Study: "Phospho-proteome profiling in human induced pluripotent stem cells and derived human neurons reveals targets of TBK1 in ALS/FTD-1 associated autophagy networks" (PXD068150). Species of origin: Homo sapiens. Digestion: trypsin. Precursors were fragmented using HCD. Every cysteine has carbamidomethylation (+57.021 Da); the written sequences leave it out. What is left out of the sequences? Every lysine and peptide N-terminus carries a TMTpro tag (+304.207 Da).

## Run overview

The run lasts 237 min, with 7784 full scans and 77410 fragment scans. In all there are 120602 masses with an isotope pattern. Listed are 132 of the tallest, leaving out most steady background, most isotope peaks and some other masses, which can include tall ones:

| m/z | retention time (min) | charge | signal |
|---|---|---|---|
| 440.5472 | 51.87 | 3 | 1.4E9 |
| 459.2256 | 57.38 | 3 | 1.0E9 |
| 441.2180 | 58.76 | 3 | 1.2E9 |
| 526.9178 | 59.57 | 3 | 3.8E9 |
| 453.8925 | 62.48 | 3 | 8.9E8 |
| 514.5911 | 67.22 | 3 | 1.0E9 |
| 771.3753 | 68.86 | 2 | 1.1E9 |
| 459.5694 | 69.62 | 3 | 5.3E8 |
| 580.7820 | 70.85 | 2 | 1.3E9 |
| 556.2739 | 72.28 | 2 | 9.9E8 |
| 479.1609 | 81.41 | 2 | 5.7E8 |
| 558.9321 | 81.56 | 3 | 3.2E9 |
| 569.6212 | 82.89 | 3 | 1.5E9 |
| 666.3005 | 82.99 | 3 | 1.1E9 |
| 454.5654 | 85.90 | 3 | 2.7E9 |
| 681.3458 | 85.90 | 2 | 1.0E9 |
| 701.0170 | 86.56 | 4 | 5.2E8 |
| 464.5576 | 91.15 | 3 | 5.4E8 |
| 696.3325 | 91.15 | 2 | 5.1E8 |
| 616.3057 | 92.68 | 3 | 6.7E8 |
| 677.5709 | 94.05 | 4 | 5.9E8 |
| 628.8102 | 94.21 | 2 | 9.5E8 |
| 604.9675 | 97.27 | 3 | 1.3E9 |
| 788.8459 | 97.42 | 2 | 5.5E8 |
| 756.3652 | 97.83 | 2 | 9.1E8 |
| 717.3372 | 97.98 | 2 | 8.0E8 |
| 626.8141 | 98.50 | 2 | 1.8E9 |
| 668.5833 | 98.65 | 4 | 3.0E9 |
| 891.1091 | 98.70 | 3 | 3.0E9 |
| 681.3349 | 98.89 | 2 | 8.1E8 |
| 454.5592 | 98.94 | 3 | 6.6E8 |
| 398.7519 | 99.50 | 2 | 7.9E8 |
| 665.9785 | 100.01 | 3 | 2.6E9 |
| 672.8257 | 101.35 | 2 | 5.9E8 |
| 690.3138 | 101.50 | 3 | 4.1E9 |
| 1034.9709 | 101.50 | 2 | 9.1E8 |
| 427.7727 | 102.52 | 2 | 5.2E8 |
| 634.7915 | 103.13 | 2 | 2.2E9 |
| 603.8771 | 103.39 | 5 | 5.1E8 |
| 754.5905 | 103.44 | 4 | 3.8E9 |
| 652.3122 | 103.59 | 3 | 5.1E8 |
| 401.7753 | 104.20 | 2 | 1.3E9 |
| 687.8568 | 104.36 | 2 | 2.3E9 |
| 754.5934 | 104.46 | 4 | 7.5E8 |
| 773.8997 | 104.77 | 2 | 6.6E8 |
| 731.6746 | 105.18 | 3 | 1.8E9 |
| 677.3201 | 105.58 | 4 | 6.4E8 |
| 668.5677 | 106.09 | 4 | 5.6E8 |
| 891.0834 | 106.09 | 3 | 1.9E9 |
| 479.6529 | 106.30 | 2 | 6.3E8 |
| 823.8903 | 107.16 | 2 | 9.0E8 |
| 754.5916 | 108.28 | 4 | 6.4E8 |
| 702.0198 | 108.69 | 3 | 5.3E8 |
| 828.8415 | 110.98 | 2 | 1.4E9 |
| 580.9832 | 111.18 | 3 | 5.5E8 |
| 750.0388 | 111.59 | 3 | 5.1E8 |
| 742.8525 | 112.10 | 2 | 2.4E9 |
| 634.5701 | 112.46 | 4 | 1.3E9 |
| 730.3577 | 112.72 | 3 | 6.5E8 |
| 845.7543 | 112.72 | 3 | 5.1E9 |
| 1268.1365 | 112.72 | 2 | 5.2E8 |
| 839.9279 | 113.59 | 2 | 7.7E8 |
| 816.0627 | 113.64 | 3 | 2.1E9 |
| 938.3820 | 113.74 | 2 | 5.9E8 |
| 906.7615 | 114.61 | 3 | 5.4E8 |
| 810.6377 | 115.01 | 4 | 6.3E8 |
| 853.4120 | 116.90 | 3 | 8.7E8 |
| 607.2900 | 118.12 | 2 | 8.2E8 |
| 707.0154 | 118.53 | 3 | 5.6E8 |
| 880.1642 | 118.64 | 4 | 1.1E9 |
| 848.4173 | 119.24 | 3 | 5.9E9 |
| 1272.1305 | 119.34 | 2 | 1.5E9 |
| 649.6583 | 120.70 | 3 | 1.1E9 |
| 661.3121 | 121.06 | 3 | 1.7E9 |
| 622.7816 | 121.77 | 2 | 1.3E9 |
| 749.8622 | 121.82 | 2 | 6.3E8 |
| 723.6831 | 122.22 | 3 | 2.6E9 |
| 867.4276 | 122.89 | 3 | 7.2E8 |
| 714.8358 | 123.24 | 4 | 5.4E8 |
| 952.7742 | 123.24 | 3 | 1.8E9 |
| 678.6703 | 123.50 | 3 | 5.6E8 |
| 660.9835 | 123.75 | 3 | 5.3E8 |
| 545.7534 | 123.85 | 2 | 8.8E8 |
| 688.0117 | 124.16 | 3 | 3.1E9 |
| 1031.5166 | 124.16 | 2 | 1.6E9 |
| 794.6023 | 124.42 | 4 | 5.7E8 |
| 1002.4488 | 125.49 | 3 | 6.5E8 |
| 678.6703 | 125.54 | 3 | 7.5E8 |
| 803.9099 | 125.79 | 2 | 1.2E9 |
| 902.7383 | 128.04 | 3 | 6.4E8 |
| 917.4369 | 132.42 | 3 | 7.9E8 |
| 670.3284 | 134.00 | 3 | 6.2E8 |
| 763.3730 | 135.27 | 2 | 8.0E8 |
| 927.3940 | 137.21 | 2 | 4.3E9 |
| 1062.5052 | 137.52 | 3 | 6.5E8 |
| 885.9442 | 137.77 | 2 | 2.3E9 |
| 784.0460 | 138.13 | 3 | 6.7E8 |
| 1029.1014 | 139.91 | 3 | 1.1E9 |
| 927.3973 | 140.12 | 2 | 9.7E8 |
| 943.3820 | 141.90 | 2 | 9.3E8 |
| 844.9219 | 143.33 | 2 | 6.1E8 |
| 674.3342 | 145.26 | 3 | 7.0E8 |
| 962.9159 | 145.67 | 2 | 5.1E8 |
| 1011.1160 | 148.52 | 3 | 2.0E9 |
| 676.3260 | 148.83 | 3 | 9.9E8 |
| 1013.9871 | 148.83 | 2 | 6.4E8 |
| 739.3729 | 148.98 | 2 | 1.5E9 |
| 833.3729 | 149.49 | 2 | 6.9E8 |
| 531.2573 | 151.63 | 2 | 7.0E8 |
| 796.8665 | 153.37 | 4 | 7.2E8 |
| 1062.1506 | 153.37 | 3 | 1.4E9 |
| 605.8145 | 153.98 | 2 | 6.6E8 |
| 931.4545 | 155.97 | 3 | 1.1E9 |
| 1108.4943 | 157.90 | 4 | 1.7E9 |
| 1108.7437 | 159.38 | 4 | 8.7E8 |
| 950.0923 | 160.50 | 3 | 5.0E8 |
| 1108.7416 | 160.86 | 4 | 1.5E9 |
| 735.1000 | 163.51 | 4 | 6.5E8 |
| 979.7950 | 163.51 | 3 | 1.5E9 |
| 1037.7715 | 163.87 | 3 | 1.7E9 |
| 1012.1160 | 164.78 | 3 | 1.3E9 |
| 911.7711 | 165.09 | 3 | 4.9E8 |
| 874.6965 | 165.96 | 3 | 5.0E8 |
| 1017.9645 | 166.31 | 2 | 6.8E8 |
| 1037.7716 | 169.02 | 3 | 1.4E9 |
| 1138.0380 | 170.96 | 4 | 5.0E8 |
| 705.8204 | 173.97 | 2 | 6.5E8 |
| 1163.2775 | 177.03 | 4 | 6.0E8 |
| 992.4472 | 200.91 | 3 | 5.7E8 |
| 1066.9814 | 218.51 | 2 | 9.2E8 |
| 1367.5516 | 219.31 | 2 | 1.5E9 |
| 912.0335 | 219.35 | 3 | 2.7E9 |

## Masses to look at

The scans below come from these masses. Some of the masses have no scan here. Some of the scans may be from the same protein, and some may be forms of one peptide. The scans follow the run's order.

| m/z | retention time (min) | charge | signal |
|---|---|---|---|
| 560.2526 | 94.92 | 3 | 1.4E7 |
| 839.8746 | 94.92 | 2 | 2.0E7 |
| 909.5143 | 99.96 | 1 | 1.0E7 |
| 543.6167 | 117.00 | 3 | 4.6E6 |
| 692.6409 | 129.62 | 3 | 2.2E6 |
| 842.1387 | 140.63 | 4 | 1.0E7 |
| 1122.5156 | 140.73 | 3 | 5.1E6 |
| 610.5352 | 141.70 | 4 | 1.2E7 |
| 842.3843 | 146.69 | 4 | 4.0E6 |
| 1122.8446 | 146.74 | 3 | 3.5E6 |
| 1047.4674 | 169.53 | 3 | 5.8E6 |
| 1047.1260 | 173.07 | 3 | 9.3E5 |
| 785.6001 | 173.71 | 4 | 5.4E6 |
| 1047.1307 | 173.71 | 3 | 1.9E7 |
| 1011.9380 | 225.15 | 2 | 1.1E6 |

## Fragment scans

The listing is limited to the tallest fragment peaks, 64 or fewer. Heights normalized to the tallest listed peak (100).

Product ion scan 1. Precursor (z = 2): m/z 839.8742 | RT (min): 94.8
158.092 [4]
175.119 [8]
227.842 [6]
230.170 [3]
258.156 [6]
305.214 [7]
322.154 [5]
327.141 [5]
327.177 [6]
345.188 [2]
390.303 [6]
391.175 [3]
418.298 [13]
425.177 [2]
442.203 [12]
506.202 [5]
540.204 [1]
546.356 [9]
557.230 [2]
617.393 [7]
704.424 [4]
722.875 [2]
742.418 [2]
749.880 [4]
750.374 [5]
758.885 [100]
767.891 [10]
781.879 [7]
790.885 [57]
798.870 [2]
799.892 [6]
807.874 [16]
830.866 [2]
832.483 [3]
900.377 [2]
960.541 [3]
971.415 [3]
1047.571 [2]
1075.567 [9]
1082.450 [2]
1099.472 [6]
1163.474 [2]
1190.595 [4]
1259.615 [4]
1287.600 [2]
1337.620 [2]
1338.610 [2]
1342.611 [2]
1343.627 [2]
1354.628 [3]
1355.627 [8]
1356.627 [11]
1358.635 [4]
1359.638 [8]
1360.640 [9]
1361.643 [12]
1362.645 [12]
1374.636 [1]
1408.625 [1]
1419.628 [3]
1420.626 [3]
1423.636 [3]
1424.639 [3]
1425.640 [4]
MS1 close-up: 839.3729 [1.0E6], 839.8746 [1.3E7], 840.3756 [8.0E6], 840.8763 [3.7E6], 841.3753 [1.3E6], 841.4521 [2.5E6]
Call: IQASQQDDS(+79.97)M(+15.99)R
Estimated confidence: 99%
Protein: Lipolysis-stimulated lipoprotein receptor (LSR, Q86X29)
Fragment matches:
  790.885 parent-H3PO4(2+)
  807.874 parent-CH4SO(2+)
  418.298 b(1)
  546.356 b(2)
  1075.567 b(7)
  175.119 y(1)
  305.214 tag ion
  617.393 b(3)
  390.303 a(1)
  258.156 y(2)-CH4SO
  506.202 y(4)-H3PO4
  322.154 y(2)
  1190.595 b(8)
  1259.615 b(9)-H3PO4
  704.424 b(4)
  158.092 y(1)-NH3
  832.483 b(5)
  391.175 y(3)-H3PO4
  960.541 b(6)
  830.866 parent-H2O(2+)
  1047.571 a(7)
  1163.474 y(10)-H3PO4

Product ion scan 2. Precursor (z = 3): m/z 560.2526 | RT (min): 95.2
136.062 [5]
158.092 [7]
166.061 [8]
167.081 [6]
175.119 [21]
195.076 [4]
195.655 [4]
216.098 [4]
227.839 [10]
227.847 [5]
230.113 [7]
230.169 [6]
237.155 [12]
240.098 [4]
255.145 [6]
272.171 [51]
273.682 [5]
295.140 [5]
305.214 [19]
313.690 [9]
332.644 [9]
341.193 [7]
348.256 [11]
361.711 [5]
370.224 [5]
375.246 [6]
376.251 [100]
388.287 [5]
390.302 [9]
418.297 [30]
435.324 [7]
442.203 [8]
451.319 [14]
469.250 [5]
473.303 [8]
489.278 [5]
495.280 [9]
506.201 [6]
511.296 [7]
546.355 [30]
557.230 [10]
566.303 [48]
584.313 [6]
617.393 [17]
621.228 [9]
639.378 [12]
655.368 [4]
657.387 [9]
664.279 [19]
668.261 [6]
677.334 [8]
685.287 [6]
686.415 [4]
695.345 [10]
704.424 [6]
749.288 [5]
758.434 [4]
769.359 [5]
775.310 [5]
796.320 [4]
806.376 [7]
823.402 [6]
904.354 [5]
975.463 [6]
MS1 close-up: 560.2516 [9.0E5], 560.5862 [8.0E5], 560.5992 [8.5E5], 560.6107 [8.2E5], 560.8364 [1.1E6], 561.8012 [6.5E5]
Same neutral mass as scan 1, in a different charge state and at about the same time. The peaks in common include scan 1's b(1), b(2), b(3), b(4) and y(1).
Call: IQASQQDDS(+79.97)M(+15.99)R
Estimated confidence: 99%
Protein: Lipolysis-stimulated lipoprotein receptor (LSR, Q86X29)
Fragment matches:
  546.355 b(2)
  418.297 b(1)
  175.119 y(1)
  305.214 tag ion
  617.393 b(3)
  621.228 y(5)-H3PO4
  390.302 a(1)
  158.092 y(1)-NH3
  704.424 b(4)
  506.201 y(4)-H3PO4
  749.288 y(6)-H3PO4
  686.415 b(4)-H2O

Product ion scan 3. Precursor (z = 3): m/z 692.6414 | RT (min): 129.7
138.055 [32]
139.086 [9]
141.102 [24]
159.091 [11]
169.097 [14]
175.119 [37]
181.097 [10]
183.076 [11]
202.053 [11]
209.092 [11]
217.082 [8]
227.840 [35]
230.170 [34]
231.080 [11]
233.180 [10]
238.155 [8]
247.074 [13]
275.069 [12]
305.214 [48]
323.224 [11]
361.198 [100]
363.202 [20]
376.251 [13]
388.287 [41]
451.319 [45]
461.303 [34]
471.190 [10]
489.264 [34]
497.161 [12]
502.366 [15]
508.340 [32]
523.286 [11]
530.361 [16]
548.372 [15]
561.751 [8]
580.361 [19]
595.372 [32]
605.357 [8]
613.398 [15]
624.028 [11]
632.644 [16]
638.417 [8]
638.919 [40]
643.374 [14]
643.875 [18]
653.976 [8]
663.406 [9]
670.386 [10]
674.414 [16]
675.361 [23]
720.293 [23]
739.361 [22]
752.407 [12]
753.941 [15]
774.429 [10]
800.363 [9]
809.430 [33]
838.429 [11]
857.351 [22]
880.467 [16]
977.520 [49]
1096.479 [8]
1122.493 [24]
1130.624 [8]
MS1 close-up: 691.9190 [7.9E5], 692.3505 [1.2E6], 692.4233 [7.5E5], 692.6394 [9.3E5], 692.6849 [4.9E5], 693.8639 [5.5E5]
Call: AM(+15.99)SEVTS(+79.97)LHEDDWR
Estimated confidence: 75%
Close rivals: AM(+15.99)SEVT(+79.97)SLHEDDWR (25%)
Protein: Lipolysis-stimulated lipoprotein receptor (LSR, Q86X29)
Fragment matches (first sequence):
  361.198 y(2)
  305.214 tag ion
  175.119 y(1)
  675.361 b(4)-CH4SO
  720.293 y(5)
  857.351 y(6)
  739.361 b(4)
  376.251 b(1)
  838.429 b(5)
  523.286 b(2)
  159.091 Imm-W
  774.429 b(5)-CH4SO

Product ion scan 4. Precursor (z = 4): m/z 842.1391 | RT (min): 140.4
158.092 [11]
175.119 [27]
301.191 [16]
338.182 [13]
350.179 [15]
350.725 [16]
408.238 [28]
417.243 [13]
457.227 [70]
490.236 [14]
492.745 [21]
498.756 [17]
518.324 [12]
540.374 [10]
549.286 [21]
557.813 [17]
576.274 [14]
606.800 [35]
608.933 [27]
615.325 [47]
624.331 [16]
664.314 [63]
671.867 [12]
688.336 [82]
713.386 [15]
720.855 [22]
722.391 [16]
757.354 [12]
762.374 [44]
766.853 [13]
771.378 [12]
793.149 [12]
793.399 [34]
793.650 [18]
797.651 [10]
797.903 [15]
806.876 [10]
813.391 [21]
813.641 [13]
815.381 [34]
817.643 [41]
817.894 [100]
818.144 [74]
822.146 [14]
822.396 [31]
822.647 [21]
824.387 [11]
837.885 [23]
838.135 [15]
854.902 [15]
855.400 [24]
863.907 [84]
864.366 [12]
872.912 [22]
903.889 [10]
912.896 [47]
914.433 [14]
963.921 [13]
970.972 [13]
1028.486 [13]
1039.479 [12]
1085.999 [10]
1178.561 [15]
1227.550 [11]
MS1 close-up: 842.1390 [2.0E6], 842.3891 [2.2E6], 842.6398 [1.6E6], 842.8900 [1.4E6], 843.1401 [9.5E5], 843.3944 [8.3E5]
Call: ARS(+79.97)VDALDDLTPPSTAESGSRS(+79.97)PTSNGGR
Estimated confidence: 85%
Close rivals: none of these (15%)
Protein: Lipolysis-stimulated lipoprotein receptor (LSR, Q86X29)
Fragment matches:
  817.894 parent-H3PO4(4+) 13C
  863.907 y(18)-H3PO4(2+)
  688.336 y(7)
  818.144 parent-H3PO4(4+) 13C2
  457.227 b(5)(2+)
  664.314 b(9)(2+)
  912.896 y(18)(2+)
  615.325 b(9)-H3PO4(2+)
  762.374 b(11)-H2O(2+)
  817.643 parent-H3PO4(4+)
  606.800 b(8)(2+)
  815.381 y(17)-H3PO4(2+)
  408.238 b(5)-H3PO4(2+)
  175.119 y(1)
  608.933 y(18)(3+)
  837.885 parent-NH3(4+)
  720.855 b(10)(2+)
  492.745 b(6)(2+)
  549.286 b(7)(2+)
  557.813 b(8)-H3PO4(2+)
  301.191 b(3)-H3PO4(2+)
  722.391 b(11)-H3PO4(2+)
  350.725 b(4)-H3PO4(2+)
  350.179 b(3)(2+)
  838.135 parent-NH3(4+) 13C
  490.236 y(5)
  914.433 y(19)-H3PO4(2+)
  1028.486 y(21)-H3PO4(2+)
  970.972 y(20)-H3PO4(2+)
  766.853 y(16)-H3PO4(2+)
  757.354 y(8)-H3PO4
  771.378 b(11)(2+)
  864.366 y(17)(2+)
  671.867 b(10)-H3PO4(2+)
  158.092 y(1)-NH3
  903.889 y(18)-H2O(2+)
  1085.999 y(22)-H3PO4(2+)

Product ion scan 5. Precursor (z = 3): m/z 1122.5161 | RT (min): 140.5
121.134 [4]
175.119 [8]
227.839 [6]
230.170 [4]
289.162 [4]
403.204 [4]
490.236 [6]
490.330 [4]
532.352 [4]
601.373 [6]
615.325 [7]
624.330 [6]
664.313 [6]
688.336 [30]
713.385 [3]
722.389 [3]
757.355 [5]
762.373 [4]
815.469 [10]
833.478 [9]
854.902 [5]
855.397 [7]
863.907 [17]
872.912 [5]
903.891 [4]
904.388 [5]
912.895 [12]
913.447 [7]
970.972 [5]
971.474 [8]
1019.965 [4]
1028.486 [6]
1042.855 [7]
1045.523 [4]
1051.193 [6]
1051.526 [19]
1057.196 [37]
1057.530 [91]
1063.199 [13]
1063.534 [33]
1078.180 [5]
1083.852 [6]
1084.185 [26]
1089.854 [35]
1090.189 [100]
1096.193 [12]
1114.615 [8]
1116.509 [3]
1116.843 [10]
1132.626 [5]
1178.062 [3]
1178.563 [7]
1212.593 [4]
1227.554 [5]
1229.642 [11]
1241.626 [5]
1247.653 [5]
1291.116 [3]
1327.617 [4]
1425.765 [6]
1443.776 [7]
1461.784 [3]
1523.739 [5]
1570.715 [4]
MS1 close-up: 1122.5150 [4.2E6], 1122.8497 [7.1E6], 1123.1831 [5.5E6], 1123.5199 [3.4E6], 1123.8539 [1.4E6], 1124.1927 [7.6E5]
The same neutral mass as scan 4, in a different charge state and at about the same time. The peaks in common include that scan's b(9)(2+), y(1), y(5), y(7) and y(18)(2+).
Call: ARS(+79.97)VDALDDLTPPSTAESGSRS(+79.97)PTSNGGR
Estimated confidence: 70%
Close rivals: ARS(+79.97)VDALDDLTPPSTAESGS(+79.97)RSPTSNGGR (10%); ARS(+79.97)VDALDDLTPPSTAES(+79.97)GSRSPTSNGGR (10%); ARS(+79.97)VDALDDLTPPS(+79.97)TAESGSRSPTSNGGR (5%)
Protein: Lipolysis-stimulated lipoprotein receptor (LSR, Q86X29)
Fragment matches (first sequence):
  1090.189 parent-H3PO4(3+) 13C
  1089.854 parent-H3PO4(3+)
  688.336 y(7)
  863.907 y(18)-H3PO4(2+)
  912.895 y(18)(2+)
  1229.642 b(9)-H3PO4
  815.469 b(5)-H3PO4
  1116.843 parent-NH3(3+)
  1114.615 b(8)-H3PO4
  175.119 y(1)
  971.474 y(20)-H3PO4(2+) 13C
  913.447 b(5)
  615.325 b(9)-H3PO4(2+)
  1178.563 b(20)(2+) 13C
  1443.776 b(11)-H3PO4
  490.236 y(5)
  1028.486 y(21)-H3PO4(2+)
  601.373 b(3)-H3PO4
  664.313 b(9)(2+)
  970.972 y(20)-H3PO4(2+)
  1523.739 b(11)-H2O
  757.355 y(8)-H3PO4
  904.388 y(18)-NH3(2+)
  762.373 b(11)-H2O(2+)
  403.204 y(4)
  1327.617 b(9)
  532.352 b(2)
  1212.593 b(8)
  289.162 y(3)
  1019.965 y(20)(2+)
  903.891 y(18)-H2O(2+)
  1178.062 b(20)(2+)
  1116.509 parent-H2O(3+)
  722.389 b(11)-H3PO4(2+)

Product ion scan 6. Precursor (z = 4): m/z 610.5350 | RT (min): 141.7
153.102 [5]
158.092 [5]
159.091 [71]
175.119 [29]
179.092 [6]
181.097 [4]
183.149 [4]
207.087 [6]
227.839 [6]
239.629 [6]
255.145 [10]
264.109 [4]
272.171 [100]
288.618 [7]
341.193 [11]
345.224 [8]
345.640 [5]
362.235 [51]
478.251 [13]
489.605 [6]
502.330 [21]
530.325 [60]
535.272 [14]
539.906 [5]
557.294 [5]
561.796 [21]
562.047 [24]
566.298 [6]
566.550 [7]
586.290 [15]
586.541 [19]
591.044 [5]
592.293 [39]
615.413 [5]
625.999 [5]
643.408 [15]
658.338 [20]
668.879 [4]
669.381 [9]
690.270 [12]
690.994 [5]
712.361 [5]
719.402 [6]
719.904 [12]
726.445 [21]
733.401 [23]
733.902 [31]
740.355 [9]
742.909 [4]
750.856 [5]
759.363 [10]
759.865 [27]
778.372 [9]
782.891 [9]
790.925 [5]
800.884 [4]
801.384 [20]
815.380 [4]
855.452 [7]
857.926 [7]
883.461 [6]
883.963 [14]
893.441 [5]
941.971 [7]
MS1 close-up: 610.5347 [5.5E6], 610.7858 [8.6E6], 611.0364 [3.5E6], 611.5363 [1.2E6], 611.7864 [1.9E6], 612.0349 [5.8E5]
Call: GPALT(+79.97)PIRDEEWGGHS(+79.97)PR
Estimated confidence: 99%
Protein: Lipolysis-stimulated lipoprotein receptor (LSR, Q86X29)
Fragment matches:
  272.171 y(2)
  159.091 Imm-W
  530.325 b(3)
  362.235 b(1)
  592.293 y(6)-H3PO4
  733.902 b(11)-H3PO4(2+) 13C
  175.119 y(1)
  733.401 b(11)-H3PO4(2+)
  726.445 b(5)-H3PO4
  502.330 a(3)
  643.408 b(4)
  535.272 y(5)-H3PO4
  478.251 y(4)-H3PO4
  690.270 y(6)
  341.193 y(3)-H3PO4
  255.145 y(2)-NH3
  759.363 y(13)-H3PO4(2+)
  740.355 internal-PIRDEE
  778.372 y(7)-H3PO4
  288.618 y(4)(2+)
  239.629 y(4)-H3PO4(2+)
  883.461 b(14)-H3PO4(2+)
  345.640 y(6)(2+)
  158.092 y(1)-NH3
  615.413 a(4)
  668.879 b(10)-H3PO4(2+)

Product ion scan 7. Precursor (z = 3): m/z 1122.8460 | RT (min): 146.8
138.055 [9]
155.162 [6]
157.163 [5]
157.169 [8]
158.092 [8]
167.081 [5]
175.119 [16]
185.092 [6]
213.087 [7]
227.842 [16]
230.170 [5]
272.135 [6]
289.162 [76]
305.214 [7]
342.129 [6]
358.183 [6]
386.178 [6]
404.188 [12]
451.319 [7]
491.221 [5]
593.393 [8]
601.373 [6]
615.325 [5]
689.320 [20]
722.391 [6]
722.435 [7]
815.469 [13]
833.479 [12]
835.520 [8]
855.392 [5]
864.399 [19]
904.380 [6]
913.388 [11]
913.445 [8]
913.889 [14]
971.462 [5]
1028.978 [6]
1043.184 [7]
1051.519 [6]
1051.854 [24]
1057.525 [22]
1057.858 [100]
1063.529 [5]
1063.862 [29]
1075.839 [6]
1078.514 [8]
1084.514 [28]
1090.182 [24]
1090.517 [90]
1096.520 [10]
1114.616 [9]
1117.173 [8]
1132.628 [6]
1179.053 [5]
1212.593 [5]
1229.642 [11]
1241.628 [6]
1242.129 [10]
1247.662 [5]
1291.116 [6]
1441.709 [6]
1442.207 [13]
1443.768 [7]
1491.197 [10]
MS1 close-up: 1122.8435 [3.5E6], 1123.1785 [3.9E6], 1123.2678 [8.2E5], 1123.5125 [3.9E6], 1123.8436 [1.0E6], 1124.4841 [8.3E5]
Against scan 4, this peptide measures about 0.99 Da heavier. Recurring here: scan 4's y(1). Shifted by that mass: that scan's y(5) to 491.221, y(7) to 689.320.
Call: ARS(+79.97)VDALDDLT(+79.97)PPSTAESGSRSPTSN(+0.98)GGR
Estimated confidence: 90%
Protein: Lipolysis-stimulated lipoprotein receptor (LSR, Q86X29)
Fragment matches:
  289.162 y(3)
  1090.182 parent-H3PO4(3+)
  689.320 y(7)
  864.399 y(18)-H2O(2+)
  175.119 y(1)
  815.469 b(5)-H3PO4
  404.188 y(4)
  1229.642 b(9)-H3PO4
  1114.616 b(8)-H3PO4
  1117.173 parent-NH3(3+)
  158.092 y(1)-NH3
  913.445 b(5)
  305.214 tag ion
  1028.978 b(16)-H2O(2+)
  601.373 b(3)-H3PO4
  386.178 y(4)-H2O
  272.135 y(3)-NH3
  971.462 y(20)-H3PO4(2+)
  615.325 b(9)-H3PO4(2+)
  491.221 y(5)
  1212.593 b(8)

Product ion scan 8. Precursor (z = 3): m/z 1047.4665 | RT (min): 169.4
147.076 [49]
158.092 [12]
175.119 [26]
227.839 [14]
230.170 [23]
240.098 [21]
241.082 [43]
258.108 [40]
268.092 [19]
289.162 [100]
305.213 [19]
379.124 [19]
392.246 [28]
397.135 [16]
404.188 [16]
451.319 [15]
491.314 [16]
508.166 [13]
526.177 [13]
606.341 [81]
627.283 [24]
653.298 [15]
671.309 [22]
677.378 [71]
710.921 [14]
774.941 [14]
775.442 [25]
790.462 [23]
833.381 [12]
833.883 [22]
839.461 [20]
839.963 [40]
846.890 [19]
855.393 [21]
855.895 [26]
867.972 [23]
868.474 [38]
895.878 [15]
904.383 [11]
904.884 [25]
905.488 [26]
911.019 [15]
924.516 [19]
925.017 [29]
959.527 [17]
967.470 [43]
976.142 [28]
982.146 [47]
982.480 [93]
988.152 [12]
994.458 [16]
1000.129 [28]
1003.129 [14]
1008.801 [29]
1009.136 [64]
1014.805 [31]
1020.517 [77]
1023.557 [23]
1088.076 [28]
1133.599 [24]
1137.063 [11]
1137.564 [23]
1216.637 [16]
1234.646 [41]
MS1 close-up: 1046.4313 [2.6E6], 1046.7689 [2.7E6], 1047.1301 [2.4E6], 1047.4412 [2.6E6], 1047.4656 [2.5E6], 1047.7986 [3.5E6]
Call: SVDALDDLTPPS(+79.97)T(+79.97)AESGSRSPTSN(+0.98)GGR at M+1
Estimated confidence: 90%
Protein: Lipolysis-stimulated lipoprotein receptor (LSR, Q86X29)
Fragment matches:
  289.162 y(3)
  606.341 b(3)
  1020.517 b(7)
  677.378 b(4)
  1234.646 b(9)
  392.246 b(1)
  175.119 y(1)
  905.488 b(6)
  904.884 y(18)-H3PO4(2+) 13C
  1133.599 b(8)
  790.462 b(5)
  671.309 y(7)-H2O
  305.213 tag ion
  491.314 b(2)
  1216.637 b(9)-H2O
  404.188 y(4)
  158.092 y(1)-NH3
  904.383 y(18)-H3PO4(2+)

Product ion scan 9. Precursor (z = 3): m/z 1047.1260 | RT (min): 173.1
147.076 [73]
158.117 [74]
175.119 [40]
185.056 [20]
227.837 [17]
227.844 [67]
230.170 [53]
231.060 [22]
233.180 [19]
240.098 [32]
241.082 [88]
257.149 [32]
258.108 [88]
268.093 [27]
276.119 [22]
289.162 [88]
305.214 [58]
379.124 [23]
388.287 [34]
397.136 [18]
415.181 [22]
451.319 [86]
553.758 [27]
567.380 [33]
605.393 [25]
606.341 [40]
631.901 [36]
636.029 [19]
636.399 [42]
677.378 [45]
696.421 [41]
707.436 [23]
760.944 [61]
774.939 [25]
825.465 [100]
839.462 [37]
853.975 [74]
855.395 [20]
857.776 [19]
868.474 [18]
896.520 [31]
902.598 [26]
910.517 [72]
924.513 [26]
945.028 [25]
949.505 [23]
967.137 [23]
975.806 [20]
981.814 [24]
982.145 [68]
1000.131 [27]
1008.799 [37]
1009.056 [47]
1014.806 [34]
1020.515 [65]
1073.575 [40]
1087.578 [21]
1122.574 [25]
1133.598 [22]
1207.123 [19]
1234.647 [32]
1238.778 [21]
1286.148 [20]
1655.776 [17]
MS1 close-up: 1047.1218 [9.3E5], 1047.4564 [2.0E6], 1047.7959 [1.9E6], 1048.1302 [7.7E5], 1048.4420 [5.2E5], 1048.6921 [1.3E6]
Call: SVDALDDLTPPS(+79.97)T(+79.97)AESGSRSPTSN(+0.98)GGR
Estimated confidence: 55%
Close rivals: none of these (45%)
Protein: Lipolysis-stimulated lipoprotein receptor (LSR, Q86X29), if the peptide is right
Fragment matches:
  289.162 y(3)
  1020.515 b(7)
  305.214 tag ion
  677.378 b(4)
  606.341 b(3)
  175.119 y(1)
  1234.647 b(9)
  1133.598 b(8)

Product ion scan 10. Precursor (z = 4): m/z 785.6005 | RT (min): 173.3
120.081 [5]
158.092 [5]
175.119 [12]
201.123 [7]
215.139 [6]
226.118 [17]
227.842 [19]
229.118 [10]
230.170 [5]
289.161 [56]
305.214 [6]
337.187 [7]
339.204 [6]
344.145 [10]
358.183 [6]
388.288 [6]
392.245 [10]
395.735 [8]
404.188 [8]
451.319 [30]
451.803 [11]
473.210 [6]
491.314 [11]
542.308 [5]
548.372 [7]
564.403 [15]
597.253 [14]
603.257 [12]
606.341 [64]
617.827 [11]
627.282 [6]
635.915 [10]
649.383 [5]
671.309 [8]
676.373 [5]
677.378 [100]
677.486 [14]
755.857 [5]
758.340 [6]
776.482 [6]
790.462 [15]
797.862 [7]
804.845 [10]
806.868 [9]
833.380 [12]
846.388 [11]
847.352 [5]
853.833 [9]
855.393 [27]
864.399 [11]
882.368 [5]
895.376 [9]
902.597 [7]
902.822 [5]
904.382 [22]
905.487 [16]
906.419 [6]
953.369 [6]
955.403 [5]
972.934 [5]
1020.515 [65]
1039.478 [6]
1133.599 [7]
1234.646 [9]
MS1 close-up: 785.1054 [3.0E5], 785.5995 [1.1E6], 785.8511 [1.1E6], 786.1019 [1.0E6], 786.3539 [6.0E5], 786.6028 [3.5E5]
Relative to scan 7, this peptide measures about 227.14 Da lighter. The peaks in common include scan 7's y(1), y(3) and y(4).
Call: SVDALDDLTPPS(+79.97)T(+79.97)AESGSRSPTSN(+0.98)GGR
Estimated confidence: 90%
Protein: Lipolysis-stimulated lipoprotein receptor (LSR, Q86X29)
Fragment matches:
  677.378 b(4)
  1020.515 b(7)
  606.341 b(3)
  289.161 y(3)
  904.382 y(18)-H3PO4(2+)
  905.487 b(6)
  790.462 b(5)
  175.119 y(1)
  491.314 b(2)
  392.245 b(1)
  229.118 internal-LD
  344.145 internal-LDD
  635.915 y(18)(3+)
  1234.646 b(9)
  404.188 y(4)
  671.309 y(7)-H2O
  1133.599 b(8)
  201.123 internal-LD-CO
  305.214 tag ion
  758.340 y(8)-H2O
  953.369 y(18)(2+)
  215.139 internal-LT
  473.210 y(5)-H2O
  158.092 y(1)-NH3
  649.383 a(4)

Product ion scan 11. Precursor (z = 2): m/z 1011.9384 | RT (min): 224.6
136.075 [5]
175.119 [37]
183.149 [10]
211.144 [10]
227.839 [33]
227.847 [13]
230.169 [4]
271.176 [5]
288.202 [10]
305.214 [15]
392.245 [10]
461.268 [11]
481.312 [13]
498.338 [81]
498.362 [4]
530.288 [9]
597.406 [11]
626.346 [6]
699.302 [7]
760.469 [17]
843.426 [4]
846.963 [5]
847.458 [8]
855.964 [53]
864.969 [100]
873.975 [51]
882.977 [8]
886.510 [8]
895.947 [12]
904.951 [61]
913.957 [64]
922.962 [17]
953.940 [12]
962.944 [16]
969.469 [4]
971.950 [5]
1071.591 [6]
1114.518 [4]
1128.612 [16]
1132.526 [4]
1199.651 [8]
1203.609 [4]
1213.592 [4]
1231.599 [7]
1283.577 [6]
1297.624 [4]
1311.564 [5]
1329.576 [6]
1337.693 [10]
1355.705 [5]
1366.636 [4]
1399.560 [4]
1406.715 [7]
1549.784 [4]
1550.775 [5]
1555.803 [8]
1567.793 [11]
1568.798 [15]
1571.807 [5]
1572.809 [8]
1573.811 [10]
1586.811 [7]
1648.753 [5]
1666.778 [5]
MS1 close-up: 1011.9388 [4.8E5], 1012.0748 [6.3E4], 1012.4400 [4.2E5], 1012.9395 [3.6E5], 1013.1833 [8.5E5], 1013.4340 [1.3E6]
Call: SS(+79.97)S(+79.97)AGGQGS(+79.97)YVPLLR
Estimated confidence: 95%
Protein: Lipolysis-stimulated lipoprotein receptor (LSR, Q86X29)
Fragment matches:
  498.338 y(4)
  175.119 y(1)
  760.469 y(6)
  962.944 parent-H3PO4(2+)
  1128.612 y(11)-H3PO4
  305.214 tag ion
  481.312 y(4)-NH3
  597.406 y(5)
  461.268 b(2)-H3PO4
  288.202 y(2)
  392.245 b(1)
  1199.651 y(12)-H3PO4
  886.510 y(8)-H3PO4
  699.302 b(4)-H3PO4
  1071.591 y(10)-H3PO4
  271.176 y(2)-NH3
  136.075 Imm-Y
  1297.624 y(12)
  1366.636 y(13)-H3PO4

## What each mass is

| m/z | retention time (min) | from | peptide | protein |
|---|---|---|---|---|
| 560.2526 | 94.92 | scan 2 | IQASQQDDS(+79.97)M(+15.99)R | LSR |
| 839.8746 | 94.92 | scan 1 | IQASQQDDS(+79.97)M(+15.99)R | LSR |
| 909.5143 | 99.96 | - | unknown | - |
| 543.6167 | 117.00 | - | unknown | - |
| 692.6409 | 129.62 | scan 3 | AM(+15.99)SEVTS(+79.97)LHEDDWR (site uncertain) | LSR |
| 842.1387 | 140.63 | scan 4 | ARS(+79.97)VDALDDLTPPSTAESGSRS(+79.97)PTSNGGR | LSR |
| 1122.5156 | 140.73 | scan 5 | ARS(+79.97)VDALDDLTPPSTAESGSRS(+79.97)PTSNGGR (site uncertain) | LSR |
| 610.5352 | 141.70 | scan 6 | GPALT(+79.97)PIRDEEWGGHS(+79.97)PR | LSR |
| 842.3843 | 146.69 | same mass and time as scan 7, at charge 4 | ARS(+79.97)VDALDDLT(+79.97)PPSTAESGSRSPTSN(+0.98)GGR | LSR |
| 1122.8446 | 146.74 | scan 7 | ARS(+79.97)VDALDDLT(+79.97)PPSTAESGSRSPTSN(+0.98)GGR | LSR |
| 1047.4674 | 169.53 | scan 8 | SVDALDDLTPPS(+79.97)T(+79.97)AESGSRSPTSN(+0.98)GGR at M+1 | LSR |
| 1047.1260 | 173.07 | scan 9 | SVDALDDLTPPS(+79.97)T(+79.97)AESGSRSPTSN(+0.98)GGR (uncertain) | LSR, if the peptide is right |
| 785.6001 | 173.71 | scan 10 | SVDALDDLTPPS(+79.97)T(+79.97)AESGSRSPTSN(+0.98)GGR | LSR |
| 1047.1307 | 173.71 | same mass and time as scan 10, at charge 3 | SVDALDDLTPPS(+79.97)T(+79.97)AESGSRSPTSN(+0.98)GGR | LSR |
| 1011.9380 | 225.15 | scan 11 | SS(+79.97)S(+79.97)AGGQGS(+79.97)YVPLLR | LSR |

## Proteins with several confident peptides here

- Scans 1, 2, 3, 4, 5, 6, 7, 8, 10 and 11: 6 peptides of Lipolysis-stimulated lipoprotein receptor (LSR, Q86X29). These scans cover residues 363-377, 393-403, 430-443, 449-466 and 491-519 of its 649 residues. Scan 9 may belong here too.